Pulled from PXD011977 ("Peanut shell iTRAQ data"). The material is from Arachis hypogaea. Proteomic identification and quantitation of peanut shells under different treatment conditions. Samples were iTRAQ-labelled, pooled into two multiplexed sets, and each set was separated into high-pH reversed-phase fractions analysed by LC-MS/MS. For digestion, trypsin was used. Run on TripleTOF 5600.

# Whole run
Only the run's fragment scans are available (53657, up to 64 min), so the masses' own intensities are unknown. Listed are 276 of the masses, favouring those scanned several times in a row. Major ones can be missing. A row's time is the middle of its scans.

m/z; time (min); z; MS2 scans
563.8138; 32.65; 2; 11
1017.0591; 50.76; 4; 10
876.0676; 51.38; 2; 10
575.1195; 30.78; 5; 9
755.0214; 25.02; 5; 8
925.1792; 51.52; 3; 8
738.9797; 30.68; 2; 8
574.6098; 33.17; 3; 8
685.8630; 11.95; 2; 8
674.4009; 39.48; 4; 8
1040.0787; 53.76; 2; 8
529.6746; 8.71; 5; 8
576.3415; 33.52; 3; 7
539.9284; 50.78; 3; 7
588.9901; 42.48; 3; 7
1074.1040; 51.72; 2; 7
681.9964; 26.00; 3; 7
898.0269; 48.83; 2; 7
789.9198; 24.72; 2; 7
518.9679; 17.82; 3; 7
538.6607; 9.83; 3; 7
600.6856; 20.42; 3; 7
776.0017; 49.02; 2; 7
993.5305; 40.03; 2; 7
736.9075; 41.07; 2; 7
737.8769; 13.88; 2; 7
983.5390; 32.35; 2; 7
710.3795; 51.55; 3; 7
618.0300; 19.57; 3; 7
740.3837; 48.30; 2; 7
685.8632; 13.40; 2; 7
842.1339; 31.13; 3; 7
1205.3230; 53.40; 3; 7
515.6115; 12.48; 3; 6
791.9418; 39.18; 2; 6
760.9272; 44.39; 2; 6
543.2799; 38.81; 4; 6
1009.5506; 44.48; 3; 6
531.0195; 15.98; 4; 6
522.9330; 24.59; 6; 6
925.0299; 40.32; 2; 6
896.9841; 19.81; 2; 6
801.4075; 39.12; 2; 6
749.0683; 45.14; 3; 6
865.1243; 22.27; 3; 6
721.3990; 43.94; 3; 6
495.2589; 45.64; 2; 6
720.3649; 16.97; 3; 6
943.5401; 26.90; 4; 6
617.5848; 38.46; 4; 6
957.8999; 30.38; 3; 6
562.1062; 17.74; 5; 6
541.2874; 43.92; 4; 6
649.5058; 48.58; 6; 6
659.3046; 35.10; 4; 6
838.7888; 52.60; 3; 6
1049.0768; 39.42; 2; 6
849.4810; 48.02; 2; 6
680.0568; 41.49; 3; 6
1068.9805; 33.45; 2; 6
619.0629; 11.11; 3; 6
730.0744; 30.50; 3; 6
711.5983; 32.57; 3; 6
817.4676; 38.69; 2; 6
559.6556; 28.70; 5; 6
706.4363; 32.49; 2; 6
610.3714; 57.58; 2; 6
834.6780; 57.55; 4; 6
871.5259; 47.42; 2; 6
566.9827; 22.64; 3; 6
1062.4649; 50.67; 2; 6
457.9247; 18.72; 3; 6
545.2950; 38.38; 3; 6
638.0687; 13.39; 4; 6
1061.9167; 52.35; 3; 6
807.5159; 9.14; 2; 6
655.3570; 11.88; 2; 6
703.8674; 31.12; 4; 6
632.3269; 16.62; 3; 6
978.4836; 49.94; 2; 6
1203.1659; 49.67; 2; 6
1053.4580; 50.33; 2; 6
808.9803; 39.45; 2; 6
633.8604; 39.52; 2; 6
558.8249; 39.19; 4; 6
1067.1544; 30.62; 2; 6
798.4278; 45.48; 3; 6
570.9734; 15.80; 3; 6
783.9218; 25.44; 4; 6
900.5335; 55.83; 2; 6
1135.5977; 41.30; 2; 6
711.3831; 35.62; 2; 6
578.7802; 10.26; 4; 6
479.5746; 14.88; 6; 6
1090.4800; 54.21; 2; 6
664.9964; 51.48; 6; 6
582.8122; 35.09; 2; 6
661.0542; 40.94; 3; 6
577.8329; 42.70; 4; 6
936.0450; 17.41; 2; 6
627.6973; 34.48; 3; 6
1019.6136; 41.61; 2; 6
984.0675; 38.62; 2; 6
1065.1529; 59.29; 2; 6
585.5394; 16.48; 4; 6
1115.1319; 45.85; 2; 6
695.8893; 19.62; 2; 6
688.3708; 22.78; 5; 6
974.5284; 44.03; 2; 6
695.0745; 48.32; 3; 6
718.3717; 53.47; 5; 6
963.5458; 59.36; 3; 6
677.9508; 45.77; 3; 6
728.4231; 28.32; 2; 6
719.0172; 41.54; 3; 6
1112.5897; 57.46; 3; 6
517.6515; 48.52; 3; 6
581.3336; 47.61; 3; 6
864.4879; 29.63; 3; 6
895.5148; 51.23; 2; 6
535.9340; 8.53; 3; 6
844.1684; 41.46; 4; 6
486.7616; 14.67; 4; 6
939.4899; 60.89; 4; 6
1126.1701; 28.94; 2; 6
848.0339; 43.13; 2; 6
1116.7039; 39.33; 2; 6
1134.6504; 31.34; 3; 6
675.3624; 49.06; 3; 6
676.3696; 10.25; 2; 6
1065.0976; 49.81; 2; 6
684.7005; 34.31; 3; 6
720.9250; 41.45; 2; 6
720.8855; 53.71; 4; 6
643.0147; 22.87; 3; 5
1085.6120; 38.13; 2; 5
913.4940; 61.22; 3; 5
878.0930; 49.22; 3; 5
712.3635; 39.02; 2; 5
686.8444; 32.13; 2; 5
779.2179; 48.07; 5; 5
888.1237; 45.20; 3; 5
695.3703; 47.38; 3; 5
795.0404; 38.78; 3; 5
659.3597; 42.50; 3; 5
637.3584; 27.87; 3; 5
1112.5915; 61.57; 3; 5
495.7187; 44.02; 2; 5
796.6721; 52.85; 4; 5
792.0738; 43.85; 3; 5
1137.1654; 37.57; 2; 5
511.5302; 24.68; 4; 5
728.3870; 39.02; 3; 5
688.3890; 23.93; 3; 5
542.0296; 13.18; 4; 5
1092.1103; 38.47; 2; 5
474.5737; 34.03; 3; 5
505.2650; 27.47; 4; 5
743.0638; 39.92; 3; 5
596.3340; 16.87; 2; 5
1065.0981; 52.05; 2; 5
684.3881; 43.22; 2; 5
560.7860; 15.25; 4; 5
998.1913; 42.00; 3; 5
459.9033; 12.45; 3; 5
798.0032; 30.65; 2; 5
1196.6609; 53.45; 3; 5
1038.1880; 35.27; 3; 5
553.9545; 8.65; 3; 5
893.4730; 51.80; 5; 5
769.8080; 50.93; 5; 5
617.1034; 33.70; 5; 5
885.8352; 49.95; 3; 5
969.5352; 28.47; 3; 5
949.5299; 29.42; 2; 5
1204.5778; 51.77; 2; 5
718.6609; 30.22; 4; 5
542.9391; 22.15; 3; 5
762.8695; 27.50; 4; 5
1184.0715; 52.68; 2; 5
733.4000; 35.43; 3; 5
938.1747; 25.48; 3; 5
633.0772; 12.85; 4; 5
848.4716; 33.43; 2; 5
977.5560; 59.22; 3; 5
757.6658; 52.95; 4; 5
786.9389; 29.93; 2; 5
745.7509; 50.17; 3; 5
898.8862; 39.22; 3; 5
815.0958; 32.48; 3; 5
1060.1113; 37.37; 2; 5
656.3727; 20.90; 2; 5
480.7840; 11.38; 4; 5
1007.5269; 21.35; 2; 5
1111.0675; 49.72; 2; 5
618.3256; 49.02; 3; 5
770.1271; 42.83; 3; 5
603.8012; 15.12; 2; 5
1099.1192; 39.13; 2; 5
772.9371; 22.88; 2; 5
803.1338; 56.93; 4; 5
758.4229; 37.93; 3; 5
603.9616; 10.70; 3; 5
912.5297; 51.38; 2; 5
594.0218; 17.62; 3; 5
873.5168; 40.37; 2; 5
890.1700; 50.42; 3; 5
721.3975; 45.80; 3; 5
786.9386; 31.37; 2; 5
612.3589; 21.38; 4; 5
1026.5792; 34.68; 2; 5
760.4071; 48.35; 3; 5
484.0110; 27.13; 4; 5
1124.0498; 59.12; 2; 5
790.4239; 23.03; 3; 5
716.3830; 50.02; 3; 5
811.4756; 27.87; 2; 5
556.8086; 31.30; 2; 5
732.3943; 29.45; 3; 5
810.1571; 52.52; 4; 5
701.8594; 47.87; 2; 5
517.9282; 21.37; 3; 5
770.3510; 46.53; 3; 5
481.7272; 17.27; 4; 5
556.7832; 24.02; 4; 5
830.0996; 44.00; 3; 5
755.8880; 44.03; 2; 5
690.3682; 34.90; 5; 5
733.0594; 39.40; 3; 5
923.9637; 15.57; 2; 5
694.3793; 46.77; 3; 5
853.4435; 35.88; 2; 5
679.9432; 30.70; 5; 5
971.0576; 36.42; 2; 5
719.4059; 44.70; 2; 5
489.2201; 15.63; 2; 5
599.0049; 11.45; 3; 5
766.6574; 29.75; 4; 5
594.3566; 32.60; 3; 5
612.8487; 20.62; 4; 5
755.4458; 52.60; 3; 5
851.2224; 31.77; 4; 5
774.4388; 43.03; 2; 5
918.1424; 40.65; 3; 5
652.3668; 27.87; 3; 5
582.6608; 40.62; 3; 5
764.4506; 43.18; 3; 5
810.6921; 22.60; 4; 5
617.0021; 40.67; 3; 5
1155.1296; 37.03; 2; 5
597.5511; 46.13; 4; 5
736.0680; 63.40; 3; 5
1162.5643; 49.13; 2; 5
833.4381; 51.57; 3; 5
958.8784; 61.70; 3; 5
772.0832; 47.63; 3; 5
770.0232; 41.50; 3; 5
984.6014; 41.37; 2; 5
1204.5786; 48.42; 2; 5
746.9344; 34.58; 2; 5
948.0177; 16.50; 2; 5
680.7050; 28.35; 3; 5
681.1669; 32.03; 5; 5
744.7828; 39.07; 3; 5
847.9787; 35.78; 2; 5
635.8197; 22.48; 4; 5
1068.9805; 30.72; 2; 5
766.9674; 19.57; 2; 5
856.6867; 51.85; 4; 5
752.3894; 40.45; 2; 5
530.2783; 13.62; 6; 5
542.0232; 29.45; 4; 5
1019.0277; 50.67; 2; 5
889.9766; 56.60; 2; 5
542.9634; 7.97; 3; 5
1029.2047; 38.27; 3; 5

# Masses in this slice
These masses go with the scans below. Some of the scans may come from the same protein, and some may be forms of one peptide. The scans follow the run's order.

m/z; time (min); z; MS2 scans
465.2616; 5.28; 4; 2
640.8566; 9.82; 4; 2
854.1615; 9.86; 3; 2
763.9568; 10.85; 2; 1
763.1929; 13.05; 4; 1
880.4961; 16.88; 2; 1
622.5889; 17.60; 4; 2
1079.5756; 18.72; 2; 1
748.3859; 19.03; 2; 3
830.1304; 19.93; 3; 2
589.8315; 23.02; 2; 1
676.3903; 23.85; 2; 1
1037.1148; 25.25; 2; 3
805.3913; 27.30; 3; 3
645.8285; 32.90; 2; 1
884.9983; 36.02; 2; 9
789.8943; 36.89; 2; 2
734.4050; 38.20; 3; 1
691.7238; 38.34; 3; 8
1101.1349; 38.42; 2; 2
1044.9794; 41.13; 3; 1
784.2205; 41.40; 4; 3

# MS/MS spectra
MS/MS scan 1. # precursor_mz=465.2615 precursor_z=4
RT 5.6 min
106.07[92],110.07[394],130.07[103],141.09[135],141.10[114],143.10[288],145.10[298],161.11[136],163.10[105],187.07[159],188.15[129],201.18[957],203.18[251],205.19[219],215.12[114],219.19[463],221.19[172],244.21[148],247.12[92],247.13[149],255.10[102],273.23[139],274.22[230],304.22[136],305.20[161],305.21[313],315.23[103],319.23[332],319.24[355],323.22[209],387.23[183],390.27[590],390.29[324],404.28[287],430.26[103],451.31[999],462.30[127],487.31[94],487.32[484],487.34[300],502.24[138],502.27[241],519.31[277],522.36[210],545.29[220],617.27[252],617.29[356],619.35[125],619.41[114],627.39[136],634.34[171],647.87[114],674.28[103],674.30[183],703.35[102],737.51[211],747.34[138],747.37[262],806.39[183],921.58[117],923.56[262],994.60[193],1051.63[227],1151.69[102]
First choice: not identified

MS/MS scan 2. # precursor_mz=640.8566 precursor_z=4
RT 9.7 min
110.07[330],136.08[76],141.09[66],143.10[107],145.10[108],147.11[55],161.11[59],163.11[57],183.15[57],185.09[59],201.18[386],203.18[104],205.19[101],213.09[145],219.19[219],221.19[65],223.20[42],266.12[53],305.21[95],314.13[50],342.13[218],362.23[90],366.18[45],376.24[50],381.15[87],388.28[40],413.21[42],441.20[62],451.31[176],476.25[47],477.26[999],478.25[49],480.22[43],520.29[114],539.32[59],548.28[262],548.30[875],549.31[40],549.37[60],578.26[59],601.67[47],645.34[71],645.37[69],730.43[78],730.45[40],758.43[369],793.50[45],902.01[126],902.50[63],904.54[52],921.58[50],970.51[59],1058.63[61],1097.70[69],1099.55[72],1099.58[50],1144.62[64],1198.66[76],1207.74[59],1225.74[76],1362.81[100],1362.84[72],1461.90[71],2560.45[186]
First choice: (+304.21)-GDAPLPDEVHQDVK(+304.21)K(+304.21) - 99%
Fragment ions:
H immonium	110.07
int PD-CO	185.09
int PD	213.09
b1	362.23
int EVH	366.18
int HQD	381.15
y1	451.31
b2	477.26
int VHQD	480.22
b3	548.30
int PDEVH	578.26
y10 3+	601.67
b4	645.34
b5	758.43
y10 2+	902.01
b7	970.51
y4	1097.70
b8	1099.55
y5-H2O	1207.74
y6	1362.84
y7	1461.90
precursor	2560.45

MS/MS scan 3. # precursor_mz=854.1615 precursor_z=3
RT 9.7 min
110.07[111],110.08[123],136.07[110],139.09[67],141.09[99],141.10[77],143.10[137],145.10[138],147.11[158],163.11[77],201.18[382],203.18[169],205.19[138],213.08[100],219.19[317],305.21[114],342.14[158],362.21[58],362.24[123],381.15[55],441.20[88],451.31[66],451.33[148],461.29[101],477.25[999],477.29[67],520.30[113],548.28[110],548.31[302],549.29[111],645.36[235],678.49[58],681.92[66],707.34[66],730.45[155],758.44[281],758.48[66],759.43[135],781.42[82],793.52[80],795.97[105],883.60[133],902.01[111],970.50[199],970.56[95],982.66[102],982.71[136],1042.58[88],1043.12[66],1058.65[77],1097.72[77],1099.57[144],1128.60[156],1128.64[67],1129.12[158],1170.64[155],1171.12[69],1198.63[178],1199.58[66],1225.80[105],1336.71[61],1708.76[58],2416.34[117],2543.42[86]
Same neutral mass as scan 2, in a different charge state and at about the same time. Recurring here: that scan's b1, b2, b3, b5, b7, b8, y4 and y10 2+.
First choice: (+304.21)-GDAPLPDEVHQDVK(+304.21)K(+304.21) - 99%
Fragment ions:
whole tag	305.21
b1	362.24
int HQD	381.15
int PDEV	441.20
b2	477.25
a3	520.30
b3	548.31
b4	645.36
y6 2+	681.92
b5	758.44
y8 2+	795.97
y10 2+	902.01
b7	970.50
y4	1097.72
b8	1099.57
a9	1170.64
b9	1198.63

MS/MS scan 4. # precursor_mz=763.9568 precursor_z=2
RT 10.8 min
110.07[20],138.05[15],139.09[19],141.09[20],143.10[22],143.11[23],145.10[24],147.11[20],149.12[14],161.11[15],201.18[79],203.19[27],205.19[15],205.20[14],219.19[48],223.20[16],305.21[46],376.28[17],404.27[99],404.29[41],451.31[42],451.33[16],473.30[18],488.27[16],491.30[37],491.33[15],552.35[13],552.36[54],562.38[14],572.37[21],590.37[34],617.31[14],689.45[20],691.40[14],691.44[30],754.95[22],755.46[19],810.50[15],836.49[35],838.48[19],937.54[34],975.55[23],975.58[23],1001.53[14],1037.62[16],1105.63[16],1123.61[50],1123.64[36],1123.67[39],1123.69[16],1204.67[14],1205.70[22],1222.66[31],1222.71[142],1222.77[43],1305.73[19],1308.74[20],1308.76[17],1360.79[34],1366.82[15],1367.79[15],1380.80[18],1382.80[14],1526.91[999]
First choice: (+304.21)-VSVTFHTK(+304.21) - 99%
Fragment ions:
H immonium	110.07
a1	376.28
b1	404.27
y1	451.31
b2-H2O	473.30
b2	491.30
y2	552.36
a3	562.38
b3-H2O	572.37
b3	590.37
b4	691.44
precursor-H2O 2+	754.95
a5	810.50
y4	836.49
b5	838.48
y5	937.54
b6	975.55
y7-H2O	1105.63
y7	1123.64
precursor	1526.91

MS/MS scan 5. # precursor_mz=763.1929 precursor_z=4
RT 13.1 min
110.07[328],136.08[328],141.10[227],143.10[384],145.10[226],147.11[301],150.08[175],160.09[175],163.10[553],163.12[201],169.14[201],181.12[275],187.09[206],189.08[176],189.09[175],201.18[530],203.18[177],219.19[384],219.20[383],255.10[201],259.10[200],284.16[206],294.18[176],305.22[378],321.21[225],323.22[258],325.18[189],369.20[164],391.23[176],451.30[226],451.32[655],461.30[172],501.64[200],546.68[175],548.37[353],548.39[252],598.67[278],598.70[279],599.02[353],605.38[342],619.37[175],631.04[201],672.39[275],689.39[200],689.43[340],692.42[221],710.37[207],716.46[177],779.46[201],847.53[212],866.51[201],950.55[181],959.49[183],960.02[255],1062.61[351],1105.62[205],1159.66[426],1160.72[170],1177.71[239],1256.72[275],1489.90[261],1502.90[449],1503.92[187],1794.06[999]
First choice: (+304.21)-RLDGK(+304.21)PLNYQPPPVSSSGPK(+304.21) - 99%
Fragment ions:
Y immonium	136.08
int PPV	294.18
whole tag	305.22
y1	451.32
b8 3+	501.64
y2	548.37
b10 3+	598.70
y3	605.38
b11 3+	631.04
b3-NH3	672.39
b3	689.43
y4	692.42
y5	779.46
y6	866.51
y8	1062.61
y9	1159.66
b5-H2O	1160.72
y10	1256.72
b10	1794.06

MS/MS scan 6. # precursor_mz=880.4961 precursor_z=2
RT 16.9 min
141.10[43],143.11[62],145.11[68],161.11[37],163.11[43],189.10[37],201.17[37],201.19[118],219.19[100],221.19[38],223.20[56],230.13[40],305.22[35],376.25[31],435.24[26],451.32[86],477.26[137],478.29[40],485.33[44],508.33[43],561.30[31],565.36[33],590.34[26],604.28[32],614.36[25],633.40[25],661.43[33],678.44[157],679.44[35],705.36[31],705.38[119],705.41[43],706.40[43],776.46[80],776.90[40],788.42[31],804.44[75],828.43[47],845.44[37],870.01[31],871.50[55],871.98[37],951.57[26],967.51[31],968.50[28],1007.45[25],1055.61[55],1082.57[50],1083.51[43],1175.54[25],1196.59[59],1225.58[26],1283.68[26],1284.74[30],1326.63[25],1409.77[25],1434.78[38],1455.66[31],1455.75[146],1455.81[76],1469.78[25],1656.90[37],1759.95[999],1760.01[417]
First choice: (+304.21)-GDLDVYN(+0.98)NLK(+304.21) - 95%
Fragment ions:
y1	451.32
b2	477.26
b3	590.34
y3-NH3	661.43
y3	678.44
b4	705.38
y4-NH3	776.46
b5	804.44
precursor-NH3 2+	871.98
b6	967.51
y6	1055.61
b8	1196.59

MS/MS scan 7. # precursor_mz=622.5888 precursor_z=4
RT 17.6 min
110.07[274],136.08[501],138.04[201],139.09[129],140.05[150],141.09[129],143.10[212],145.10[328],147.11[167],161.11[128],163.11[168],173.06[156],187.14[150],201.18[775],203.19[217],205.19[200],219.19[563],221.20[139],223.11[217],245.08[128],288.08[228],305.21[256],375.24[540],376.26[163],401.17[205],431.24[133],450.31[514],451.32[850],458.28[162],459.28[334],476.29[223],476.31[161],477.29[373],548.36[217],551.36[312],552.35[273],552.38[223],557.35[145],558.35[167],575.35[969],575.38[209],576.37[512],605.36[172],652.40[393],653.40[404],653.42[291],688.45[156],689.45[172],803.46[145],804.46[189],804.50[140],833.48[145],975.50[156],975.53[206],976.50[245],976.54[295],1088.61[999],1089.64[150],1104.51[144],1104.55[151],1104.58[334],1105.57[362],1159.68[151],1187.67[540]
First choice: (+304.21)-RNGQTLNVLVSYDANSK(+304.21) - 90%
Fragment ions:
Y immonium	136.08
whole tag	305.21
b5 2+	431.24
y1	451.32
b2-H2O	557.35
b2	575.35
y3	652.40
b15 2+	975.53
b7	1088.61
a8	1159.68
b8	1187.67

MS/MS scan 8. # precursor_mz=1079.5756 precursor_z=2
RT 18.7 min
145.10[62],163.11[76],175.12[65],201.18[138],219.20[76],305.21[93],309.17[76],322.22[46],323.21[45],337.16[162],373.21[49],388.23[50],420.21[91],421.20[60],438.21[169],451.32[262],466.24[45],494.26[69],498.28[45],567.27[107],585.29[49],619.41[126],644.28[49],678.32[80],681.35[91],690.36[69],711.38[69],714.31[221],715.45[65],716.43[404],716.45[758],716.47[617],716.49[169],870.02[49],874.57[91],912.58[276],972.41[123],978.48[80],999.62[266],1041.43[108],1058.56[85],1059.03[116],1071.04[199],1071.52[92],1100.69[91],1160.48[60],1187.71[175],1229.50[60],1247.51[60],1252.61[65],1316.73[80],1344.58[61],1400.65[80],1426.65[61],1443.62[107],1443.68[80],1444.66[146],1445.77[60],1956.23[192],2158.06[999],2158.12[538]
First choice: (+42.01)-GVHTFEEESTSPVPPAK(+304.21) - 99%
Fragment ions:
y1	451.32
y3	619.41
y4	716.47
y6	912.58
y7	999.62
precursor-NH3 2+	1071.04
y9	1187.71
y10	1316.73
y11	1445.77
precursor	2158.12

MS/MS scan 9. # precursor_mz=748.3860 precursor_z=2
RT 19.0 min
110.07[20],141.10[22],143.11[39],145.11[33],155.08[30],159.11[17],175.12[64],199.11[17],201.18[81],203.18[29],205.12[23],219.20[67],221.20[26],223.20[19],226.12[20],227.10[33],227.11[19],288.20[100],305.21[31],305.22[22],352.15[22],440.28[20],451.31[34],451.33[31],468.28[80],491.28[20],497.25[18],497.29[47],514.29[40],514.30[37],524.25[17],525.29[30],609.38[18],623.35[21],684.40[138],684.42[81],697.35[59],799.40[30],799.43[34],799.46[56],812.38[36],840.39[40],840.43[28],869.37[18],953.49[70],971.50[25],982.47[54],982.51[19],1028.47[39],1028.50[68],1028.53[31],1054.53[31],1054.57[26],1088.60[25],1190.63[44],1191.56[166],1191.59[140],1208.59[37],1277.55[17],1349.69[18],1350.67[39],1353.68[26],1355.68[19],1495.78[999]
First choice: (+304.21)-YGGDDGLPELR - 99%
Fragment ions:
y1	175.12
y2	288.20
a1	440.28
b1	468.28
y4	514.30
b2	525.29
y5-H2O	609.38
y6	684.40
b4	697.35
y7	799.43
b5	812.38
y9-H2O	953.49
b7	982.47
y10	1028.50
b9	1208.59
precursor	1495.78

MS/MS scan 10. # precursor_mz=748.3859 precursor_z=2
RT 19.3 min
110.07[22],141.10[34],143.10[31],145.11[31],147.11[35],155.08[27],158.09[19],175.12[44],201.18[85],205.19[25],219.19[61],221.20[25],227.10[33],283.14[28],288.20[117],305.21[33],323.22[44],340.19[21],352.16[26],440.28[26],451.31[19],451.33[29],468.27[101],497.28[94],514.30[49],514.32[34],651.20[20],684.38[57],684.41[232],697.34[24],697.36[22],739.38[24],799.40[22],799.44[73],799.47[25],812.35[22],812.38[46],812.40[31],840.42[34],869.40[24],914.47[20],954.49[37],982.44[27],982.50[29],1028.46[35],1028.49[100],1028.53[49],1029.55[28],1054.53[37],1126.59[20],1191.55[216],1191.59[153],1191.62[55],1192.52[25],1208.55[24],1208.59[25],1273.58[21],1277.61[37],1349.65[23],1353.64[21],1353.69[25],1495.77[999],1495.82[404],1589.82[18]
The same precursor as scan 9 and at about the same time. Shared peaks include scan 9's b5, b9, y1, y2, y4, y6, y7 and y10.
First choice: (+304.21)-YGGDDGLPELR - 99%
Fragment ions:
y1-NH3	158.09
y1	175.12
y2	288.20
a1	440.28
b1	468.27
y4-NH3	497.28
y4	514.30
y6	684.41
b4	697.34
precursor-H2O 2+	739.38
y7	799.44
b5	812.38
b6	869.40
y8	914.47
y10	1028.49
b9	1208.59
precursor	1495.77

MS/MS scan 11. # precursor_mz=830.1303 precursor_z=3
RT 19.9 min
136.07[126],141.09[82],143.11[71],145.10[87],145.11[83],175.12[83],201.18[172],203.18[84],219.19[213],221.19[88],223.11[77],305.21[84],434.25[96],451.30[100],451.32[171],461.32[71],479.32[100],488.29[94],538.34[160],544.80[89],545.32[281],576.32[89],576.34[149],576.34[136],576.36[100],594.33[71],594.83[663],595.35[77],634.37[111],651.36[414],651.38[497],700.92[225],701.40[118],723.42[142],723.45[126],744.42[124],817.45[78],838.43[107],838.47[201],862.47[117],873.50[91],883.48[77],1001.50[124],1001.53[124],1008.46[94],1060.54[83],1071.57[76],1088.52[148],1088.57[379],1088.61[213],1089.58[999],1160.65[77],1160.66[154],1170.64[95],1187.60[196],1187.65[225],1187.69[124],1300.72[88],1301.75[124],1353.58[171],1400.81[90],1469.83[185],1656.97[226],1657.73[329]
First choice: (+304.21)-RN(+0.98)GQTLNVLVSYDANSK(+304.21) - 98%
Fragment ions:
Y immonium	136.07
whole tag	305.21
y1	451.32
b1	461.32
b6 2+	488.29
y2	538.34
b2	576.34
b8 2+	594.83
b9 2+	651.38
b10 2+	700.92
y4	723.42
b11 2+	744.42
b12-NH3 2+	817.45
y5	838.47
b5	862.47
b13 2+	883.48
y6	1001.53
b7-H2O	1071.57
y7	1088.57
b7	1089.58
b8-H2O	1170.64
y8	1187.60
y9	1300.72
b9	1301.75
b10	1400.81
b11-H2O	1469.83

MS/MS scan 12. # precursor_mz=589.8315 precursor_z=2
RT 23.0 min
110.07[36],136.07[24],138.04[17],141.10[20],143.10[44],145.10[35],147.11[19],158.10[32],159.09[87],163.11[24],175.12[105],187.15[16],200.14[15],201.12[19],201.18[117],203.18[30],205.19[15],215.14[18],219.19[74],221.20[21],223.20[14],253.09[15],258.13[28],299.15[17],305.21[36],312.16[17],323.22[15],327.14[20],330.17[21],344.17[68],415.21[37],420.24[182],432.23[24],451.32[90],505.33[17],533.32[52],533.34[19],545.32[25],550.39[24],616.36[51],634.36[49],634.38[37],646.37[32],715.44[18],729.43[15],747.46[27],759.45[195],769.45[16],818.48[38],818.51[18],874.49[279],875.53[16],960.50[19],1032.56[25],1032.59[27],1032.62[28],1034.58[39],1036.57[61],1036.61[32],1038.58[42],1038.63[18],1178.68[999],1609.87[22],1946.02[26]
First choice: (+304.21)-DITIAWR - 99%
Fragment ions:
y1-NH3	158.10
W immonium	159.09
y1	175.12
y2-NH3	344.17
y3-NH3	415.21
b1	420.24
y3	432.23
a2	505.33
b2	533.32
y4	545.32
b3-H2O	616.36
b3	634.38
y5	646.37
b4-H2O	729.43
b4	747.46
y6	759.45
b5	818.48
precursor	1178.68

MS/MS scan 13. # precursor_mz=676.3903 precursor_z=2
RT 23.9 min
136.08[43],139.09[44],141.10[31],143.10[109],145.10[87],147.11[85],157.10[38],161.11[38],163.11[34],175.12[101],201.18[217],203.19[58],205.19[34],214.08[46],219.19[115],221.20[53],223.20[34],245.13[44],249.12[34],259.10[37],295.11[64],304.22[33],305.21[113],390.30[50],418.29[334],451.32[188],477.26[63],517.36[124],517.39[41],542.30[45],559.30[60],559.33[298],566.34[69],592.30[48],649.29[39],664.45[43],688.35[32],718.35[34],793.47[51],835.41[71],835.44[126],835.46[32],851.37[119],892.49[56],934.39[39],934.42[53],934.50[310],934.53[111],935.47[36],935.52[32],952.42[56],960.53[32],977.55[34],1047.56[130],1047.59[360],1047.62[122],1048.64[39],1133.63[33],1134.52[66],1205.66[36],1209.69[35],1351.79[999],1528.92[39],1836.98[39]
First choice: (+304.21)-LVFEPSISR - 99%
Fragment ions:
y1	175.12
y2-NH3	245.13
whole tag	305.21
a1	390.30
b1	418.29
b2	517.36
y5-NH3	542.30
y5	559.33
b3	664.45
y6	688.35
b4	793.47
y7	835.44
y8	934.50
b6	977.55
precursor	1351.79

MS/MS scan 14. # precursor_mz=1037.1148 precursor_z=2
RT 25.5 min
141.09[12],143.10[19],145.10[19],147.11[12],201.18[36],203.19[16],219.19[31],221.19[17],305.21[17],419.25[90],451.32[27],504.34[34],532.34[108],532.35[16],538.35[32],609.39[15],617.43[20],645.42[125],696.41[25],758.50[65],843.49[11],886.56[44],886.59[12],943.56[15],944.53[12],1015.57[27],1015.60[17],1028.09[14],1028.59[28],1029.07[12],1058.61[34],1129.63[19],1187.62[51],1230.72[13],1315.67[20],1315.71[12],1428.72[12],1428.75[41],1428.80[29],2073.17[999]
First choice: (+304.21)-NLILQGDATFSASK(+304.21) - 99%
Fragment ions:
whole tag	305.21
b1	419.25
y1	451.32
a2	504.34
b2	532.34
y2	538.35
y3	609.39
a3	617.43
b3	645.42
y4	696.41
b4	758.50
y5	843.49
b5	886.56
y6	944.53
y7	1015.57
precursor-H2O 2+	1028.09
precursor-NH3 2+	1028.59
b7	1058.61
y9	1187.62
y10	1315.67
y11	1428.75
precursor	2073.17

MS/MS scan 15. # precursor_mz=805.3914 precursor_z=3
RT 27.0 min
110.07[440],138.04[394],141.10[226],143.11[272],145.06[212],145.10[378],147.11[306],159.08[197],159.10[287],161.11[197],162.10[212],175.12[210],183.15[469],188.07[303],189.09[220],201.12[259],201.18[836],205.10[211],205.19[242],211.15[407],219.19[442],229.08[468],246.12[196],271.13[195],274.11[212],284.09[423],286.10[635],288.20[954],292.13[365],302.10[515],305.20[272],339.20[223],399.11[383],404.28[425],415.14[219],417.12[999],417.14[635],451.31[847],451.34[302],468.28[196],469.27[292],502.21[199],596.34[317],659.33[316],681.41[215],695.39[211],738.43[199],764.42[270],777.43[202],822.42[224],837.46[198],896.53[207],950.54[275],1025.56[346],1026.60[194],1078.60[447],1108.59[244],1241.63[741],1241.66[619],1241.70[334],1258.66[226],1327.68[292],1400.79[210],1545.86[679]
First choice: (+304.21)-VGFSAASGQQYQSHELQSW - 60%
Fragment ions:
H immonium	110.07
y1	205.10
y2-H2O	274.11
y2	292.13
b1	404.28
b4	695.39
b6	837.46

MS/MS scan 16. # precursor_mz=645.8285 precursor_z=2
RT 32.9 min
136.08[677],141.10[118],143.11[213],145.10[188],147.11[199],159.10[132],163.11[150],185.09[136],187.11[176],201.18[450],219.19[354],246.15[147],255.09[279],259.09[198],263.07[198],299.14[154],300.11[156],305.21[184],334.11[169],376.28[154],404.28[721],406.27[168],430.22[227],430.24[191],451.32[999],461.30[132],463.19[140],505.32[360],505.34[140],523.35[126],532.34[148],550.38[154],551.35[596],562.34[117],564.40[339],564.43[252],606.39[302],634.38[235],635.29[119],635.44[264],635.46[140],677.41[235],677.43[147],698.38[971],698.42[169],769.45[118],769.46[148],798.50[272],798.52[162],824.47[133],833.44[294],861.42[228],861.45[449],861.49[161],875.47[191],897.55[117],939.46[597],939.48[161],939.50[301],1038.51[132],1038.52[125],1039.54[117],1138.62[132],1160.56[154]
First choice: (+304.21)-VFM(+15.99)YPSNI - 99%
Fragment ions:
Y immonium	136.08
y2	246.15
int PSN	299.14
whole tag	305.21
a1	376.28
b1	404.28
y4	430.22
a2	523.35
b2	551.35
b3-CH4SO	634.38
b3	698.38
a4	833.44
b4	861.45
Another precursor seems to contribute: (+304.21)-TVTAM(+15.99)DVVYALK(+304.21) (3+), giving y1 451.32, y2 564.40, y3 635.44, b4 677.41, y4 798.50, b6 939.48

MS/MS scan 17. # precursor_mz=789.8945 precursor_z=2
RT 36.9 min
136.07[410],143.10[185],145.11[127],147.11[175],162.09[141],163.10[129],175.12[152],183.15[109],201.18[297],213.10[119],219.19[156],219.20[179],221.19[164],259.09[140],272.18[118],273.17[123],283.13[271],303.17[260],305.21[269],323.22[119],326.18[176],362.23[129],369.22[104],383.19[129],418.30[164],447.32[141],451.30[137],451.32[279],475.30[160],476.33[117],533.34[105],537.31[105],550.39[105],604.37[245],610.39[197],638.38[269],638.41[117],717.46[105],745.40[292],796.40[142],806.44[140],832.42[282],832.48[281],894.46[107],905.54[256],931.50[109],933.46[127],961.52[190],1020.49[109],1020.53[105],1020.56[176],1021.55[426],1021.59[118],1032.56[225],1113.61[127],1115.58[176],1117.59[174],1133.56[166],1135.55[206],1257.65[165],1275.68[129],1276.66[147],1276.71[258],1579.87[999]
First choice: (+304.21)-IDAIDEATYTY - 99%
Fragment ions:
Y immonium	136.07
y2	283.13
b1	418.30
b3	604.37
b4	717.46
b5	832.48
b6	961.52
b7	1032.56
b8-H2O	1115.58

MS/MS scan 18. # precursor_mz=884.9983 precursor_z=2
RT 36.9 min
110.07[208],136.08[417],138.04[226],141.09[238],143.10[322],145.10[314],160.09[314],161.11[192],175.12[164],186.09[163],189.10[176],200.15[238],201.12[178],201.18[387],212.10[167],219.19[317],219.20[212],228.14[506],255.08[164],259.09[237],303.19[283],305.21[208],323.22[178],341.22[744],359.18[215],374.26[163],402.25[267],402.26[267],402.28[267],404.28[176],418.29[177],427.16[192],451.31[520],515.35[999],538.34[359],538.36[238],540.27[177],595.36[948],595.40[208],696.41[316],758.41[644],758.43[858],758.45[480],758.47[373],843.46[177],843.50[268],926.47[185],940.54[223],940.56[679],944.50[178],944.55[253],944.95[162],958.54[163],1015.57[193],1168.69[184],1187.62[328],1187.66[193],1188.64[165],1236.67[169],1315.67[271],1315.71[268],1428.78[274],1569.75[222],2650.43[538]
Compared with scan 14, the neutral mass is about 304.23 Da lighter. The peaks in common include scan 14's y2, y4, y5, y6, y7, y9, y10 and y11.
First choice: NLILQGDATFSASK(+304.21) - 99%
Fragment ions:
b2	228.14
whole tag	305.21
b3	341.22
y1	451.31
y2	538.36
y4	696.41
y5	843.50
y6	944.55
y7	1015.57
y9	1187.62
y10	1315.67
y11	1428.78

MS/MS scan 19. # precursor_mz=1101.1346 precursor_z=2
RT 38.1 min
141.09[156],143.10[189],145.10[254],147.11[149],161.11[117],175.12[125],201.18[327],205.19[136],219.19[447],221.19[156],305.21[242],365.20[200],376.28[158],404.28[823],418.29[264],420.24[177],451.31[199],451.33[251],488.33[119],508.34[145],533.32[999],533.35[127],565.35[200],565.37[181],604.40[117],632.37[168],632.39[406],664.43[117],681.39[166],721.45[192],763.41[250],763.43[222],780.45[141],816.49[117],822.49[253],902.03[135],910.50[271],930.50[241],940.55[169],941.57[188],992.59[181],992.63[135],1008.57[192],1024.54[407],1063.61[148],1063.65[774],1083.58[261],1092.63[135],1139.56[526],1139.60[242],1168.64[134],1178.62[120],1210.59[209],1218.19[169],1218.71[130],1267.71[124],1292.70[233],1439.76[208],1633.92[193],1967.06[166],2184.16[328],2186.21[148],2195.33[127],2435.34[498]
First choice: (+304.21)-LDVMFNNAGITGVNK(+304.21) - 99%
Fragment ions:
whole tag	305.21
b1	418.29
b2	533.32
y2	565.37
a3	604.40
b3	632.39
y3	664.43
y4	721.45
b4	763.43
y5	822.49
b5	910.50
y7	992.59
b6	1024.54
y8	1063.65

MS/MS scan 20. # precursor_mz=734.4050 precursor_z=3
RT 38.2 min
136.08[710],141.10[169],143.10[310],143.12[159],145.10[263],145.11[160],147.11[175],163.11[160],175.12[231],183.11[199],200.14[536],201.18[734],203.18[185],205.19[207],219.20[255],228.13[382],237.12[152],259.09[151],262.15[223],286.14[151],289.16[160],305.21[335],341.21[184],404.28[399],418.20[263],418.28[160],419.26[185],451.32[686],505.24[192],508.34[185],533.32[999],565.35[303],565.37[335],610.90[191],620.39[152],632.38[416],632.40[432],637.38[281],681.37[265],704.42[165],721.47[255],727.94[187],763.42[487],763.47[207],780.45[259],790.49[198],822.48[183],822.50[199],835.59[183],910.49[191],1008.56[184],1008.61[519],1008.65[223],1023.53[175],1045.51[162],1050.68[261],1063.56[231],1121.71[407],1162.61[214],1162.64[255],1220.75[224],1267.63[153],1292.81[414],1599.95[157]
Same neutral mass as scan 19, at another charge and at about the same time. Recurring here: that scan's b2, b3, b4, b5, y2 and y5.
First choice: (+304.21)-LDVMFNNAGITGVNK(+304.21) - 90%
Fragment ions:
whole tag	305.21
y1	451.32
b2	533.32
y2	565.37
b3	632.38
y4-NH3	704.42
b4	763.42
y5	822.50
b5	910.49

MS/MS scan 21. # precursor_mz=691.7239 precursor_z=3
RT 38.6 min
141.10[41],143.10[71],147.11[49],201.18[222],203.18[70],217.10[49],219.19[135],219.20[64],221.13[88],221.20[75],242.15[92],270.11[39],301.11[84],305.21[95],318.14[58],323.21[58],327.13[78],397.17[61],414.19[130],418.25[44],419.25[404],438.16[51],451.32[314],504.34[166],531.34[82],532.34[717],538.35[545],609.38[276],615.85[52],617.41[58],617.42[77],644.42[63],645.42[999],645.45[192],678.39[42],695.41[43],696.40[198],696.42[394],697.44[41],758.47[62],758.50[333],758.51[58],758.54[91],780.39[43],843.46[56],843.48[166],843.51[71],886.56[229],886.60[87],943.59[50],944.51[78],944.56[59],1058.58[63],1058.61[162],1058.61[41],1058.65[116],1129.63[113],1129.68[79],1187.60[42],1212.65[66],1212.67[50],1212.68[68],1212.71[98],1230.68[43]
The same neutral mass as scan 14, at another charge, but 13 min later. Recurring here: scan 14's b7, y1, y2, y3, y4, y5, y6 and y9.
First choice: (+304.21)-NLILQGDATFSASK(+304.21) - 99%
Fragment ions:
int QGD	301.11
whole tag	305.21
int LQGD	414.19
b1	419.25
y1	451.32
a2	504.34
b2	532.34
y2	538.35
y3	609.38
a3	617.42
b3	645.42
y4-H2O	678.39
y4	696.42
b4	758.51
y5	843.48
b5	886.56
b6	943.59
y6	944.51
b7	1058.61
b8	1129.63
y9	1187.60
b9-H2O	1212.68
b9	1230.68

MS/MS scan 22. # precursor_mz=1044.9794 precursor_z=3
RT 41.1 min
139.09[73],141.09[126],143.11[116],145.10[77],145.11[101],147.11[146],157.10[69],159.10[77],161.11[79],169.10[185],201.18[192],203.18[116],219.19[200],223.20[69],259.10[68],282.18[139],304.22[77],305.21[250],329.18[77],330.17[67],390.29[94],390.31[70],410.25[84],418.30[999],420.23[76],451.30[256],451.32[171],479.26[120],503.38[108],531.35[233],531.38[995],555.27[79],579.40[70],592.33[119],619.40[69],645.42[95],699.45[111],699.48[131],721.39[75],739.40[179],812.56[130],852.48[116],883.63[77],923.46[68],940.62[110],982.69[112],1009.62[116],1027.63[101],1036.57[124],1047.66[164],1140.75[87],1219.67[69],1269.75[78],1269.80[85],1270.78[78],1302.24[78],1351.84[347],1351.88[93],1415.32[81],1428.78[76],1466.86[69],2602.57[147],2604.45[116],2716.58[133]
First choice: (+304.21)-LIPAIQSIEIVEGNGGPGTVK(+304.21)K(+304.21) - 99%
Fragment ions:
int PA	169.10
int IPA	282.18
whole tag	305.21
int IQS	329.18
int SIE	330.17
a1	390.31
b1	418.30
y1	451.32
a2	503.38
b2	531.38
y6 2+	619.40
b4	699.48
b5	812.56
y2	883.63
b6	940.62
y3	982.69
b7-H2O	1009.62
b7	1027.63
b8	1140.75
b9	1269.75
y8	1351.84

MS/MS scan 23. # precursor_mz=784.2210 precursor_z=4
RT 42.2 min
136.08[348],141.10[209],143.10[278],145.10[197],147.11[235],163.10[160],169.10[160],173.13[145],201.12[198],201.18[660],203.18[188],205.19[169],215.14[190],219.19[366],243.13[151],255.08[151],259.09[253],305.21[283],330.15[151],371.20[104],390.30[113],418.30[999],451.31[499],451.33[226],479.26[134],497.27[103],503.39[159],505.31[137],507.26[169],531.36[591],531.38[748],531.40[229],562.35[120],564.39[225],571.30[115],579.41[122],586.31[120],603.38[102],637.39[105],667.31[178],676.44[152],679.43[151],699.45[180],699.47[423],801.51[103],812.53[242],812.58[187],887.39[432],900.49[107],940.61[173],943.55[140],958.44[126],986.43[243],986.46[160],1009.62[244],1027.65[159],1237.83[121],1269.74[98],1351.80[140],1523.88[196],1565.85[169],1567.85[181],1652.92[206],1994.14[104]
Against scan 22, the neutral mass is about 0.94 Da heavier. The peaks in common include scan 22's b1, b2, b4, b6, b7 and y1.
First choice: (+304.21)-LIPAIQSIEIVEGN(+0.98)GGPGTVK(+304.21)K(+304.21) - 90%
Fragment ions:
a1	390.30
b1	418.30
y1	451.31
int PAIQS	497.27
a2	503.39
b2	531.38
y8 2+	676.44
b4	699.47
b6	940.61
b7-H2O	1009.62
b7	1027.65
y6	1237.83
y10	1523.88
y11	1652.92
b17	1994.14

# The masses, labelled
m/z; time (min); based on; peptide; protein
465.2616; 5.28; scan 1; unlabelled; -
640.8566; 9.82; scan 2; (+304.21)-GDAPLPDEVHQDVK(+304.21)K(+304.21); Bet v I/Major latex protein domain-containing protein (A0A444ZFF7)
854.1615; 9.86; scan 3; (+304.21)-GDAPLPDEVHQDVK(+304.21)K(+304.21); Bet v I/Major latex protein domain-containing protein (A0A444ZFF7)
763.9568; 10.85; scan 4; (+304.21)-VSVTFHTK(+304.21); Bet v I/Major latex protein domain-containing protein (A0A444ZFF7)
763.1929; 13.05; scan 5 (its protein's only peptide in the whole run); (+304.21)-RLDGK(+304.21)PLNYQPPPVSSSGPK(+304.21); Ubiquitin fusion degradation protein (A0A444ZU76) (rests on one peptide)
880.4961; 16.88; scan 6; (+304.21)-GDLDVYN(+0.98)NLK(+304.21); Secoisolariciresinol dehydrogenase (A0A445BZQ3)
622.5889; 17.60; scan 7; (+304.21)-RNGQTLNVLVSYDANSK(+304.21); Alpha-methyl-mannoside-specific lectin (Q70DJ5)
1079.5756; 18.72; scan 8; (+42.01)-GVHTFEEESTSPVPPAK(+304.21); Bet v I/Major latex protein domain-containing protein (A0A444ZFF7)
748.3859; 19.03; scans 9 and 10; (+304.21)-YGGDDGLPELR; Aminotransferase class I/classII large domain-containing protein (A0A444XCE4)
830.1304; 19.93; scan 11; (+304.21)-RN(+0.98)GQTLNVLVSYDANSK(+304.21); Alpha-methyl-mannoside-specific lectin (Q70DJ5)
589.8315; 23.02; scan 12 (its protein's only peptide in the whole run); (+304.21)-DITIAWR; Fungal lipase-type domain-containing protein (A0A444YGN1) (rests on one peptide)
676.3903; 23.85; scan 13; (+304.21)-LVFEPSISR; Aminotransferase class I/classII large domain-containing protein (A0A444XCE4)
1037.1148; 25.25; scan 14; (+304.21)-NLILQGDATFSASK(+304.21); Alpha-methyl-mannoside-specific lectin (Q70DJ5)
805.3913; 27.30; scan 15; (+304.21)-VGFSAASGQQYQSHELQSW (uncertain); a variant or close relative of Alpha-methyl-mannoside-specific lectin (Q70DJ5), if the peptide is right
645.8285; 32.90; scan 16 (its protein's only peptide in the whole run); (+304.21)-VFM(+15.99)YPSNI; 60S ribosomal protein (A0A444YD31) (rests on one peptide)
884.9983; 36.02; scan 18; NLILQGDATFSASK(+304.21); Alpha-methyl-mannoside-specific lectin (Q70DJ5)
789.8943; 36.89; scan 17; (+304.21)-IDAIDEATYTY; Bet v I/Major latex protein domain-containing protein (A0A444ZFF7)
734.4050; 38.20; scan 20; (+304.21)-LDVMFNNAGITGVNK(+304.21); Secoisolariciresinol dehydrogenase (A0A445BZQ3)
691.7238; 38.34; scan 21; (+304.21)-NLILQGDATFSASK(+304.21); Alpha-methyl-mannoside-specific lectin (Q70DJ5)
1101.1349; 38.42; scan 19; (+304.21)-LDVMFNNAGITGVNK(+304.21); Secoisolariciresinol dehydrogenase (A0A445BZQ3)
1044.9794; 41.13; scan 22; (+304.21)-LIPAIQSIEIVEGNGGPGTVK(+304.21)K(+304.21); a variant or close relative of Bet v I/Major latex protein domain-containing protein (A0A444ZFF7)
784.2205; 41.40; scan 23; (+304.21)-LIPAIQSIEIVEGN(+0.98)GGPGTVK(+304.21)K(+304.21); a variant or close relative of Bet v I/Major latex protein domain-containing protein (A0A444ZFF7)

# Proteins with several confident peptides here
- Scans 2, 3, 4, 8, 17, 22 and 23: 5 peptides of Bet v I/Major latex protein domain-containing protein (Ahy_B04g070188, A0A444ZFF7) or of its close relatives.
- Scans 6, 19 and 20: 2 peptides of Secoisolariciresinol dehydrogenase (Ahy_A08g040601, A0A445BZQ3). These scans cover residues 91-105 and 213-222 of its 271 residues.
- Scans 7, 11, 14, 18 and 21: 2 peptides of Alpha-methyl-mannoside-specific lectin (Q70DJ5). These scans cover residues 44-57 and 193-209 of its 280 residues. Scan 15 may belong here too.
- Scans 9, 10 and 13: 2 peptides of Aminotransferase class I/classII large domain-containing protein (Ahy_B09g094760, A0A444XCE4). These scans cover residues 55-74 of its 430 residues.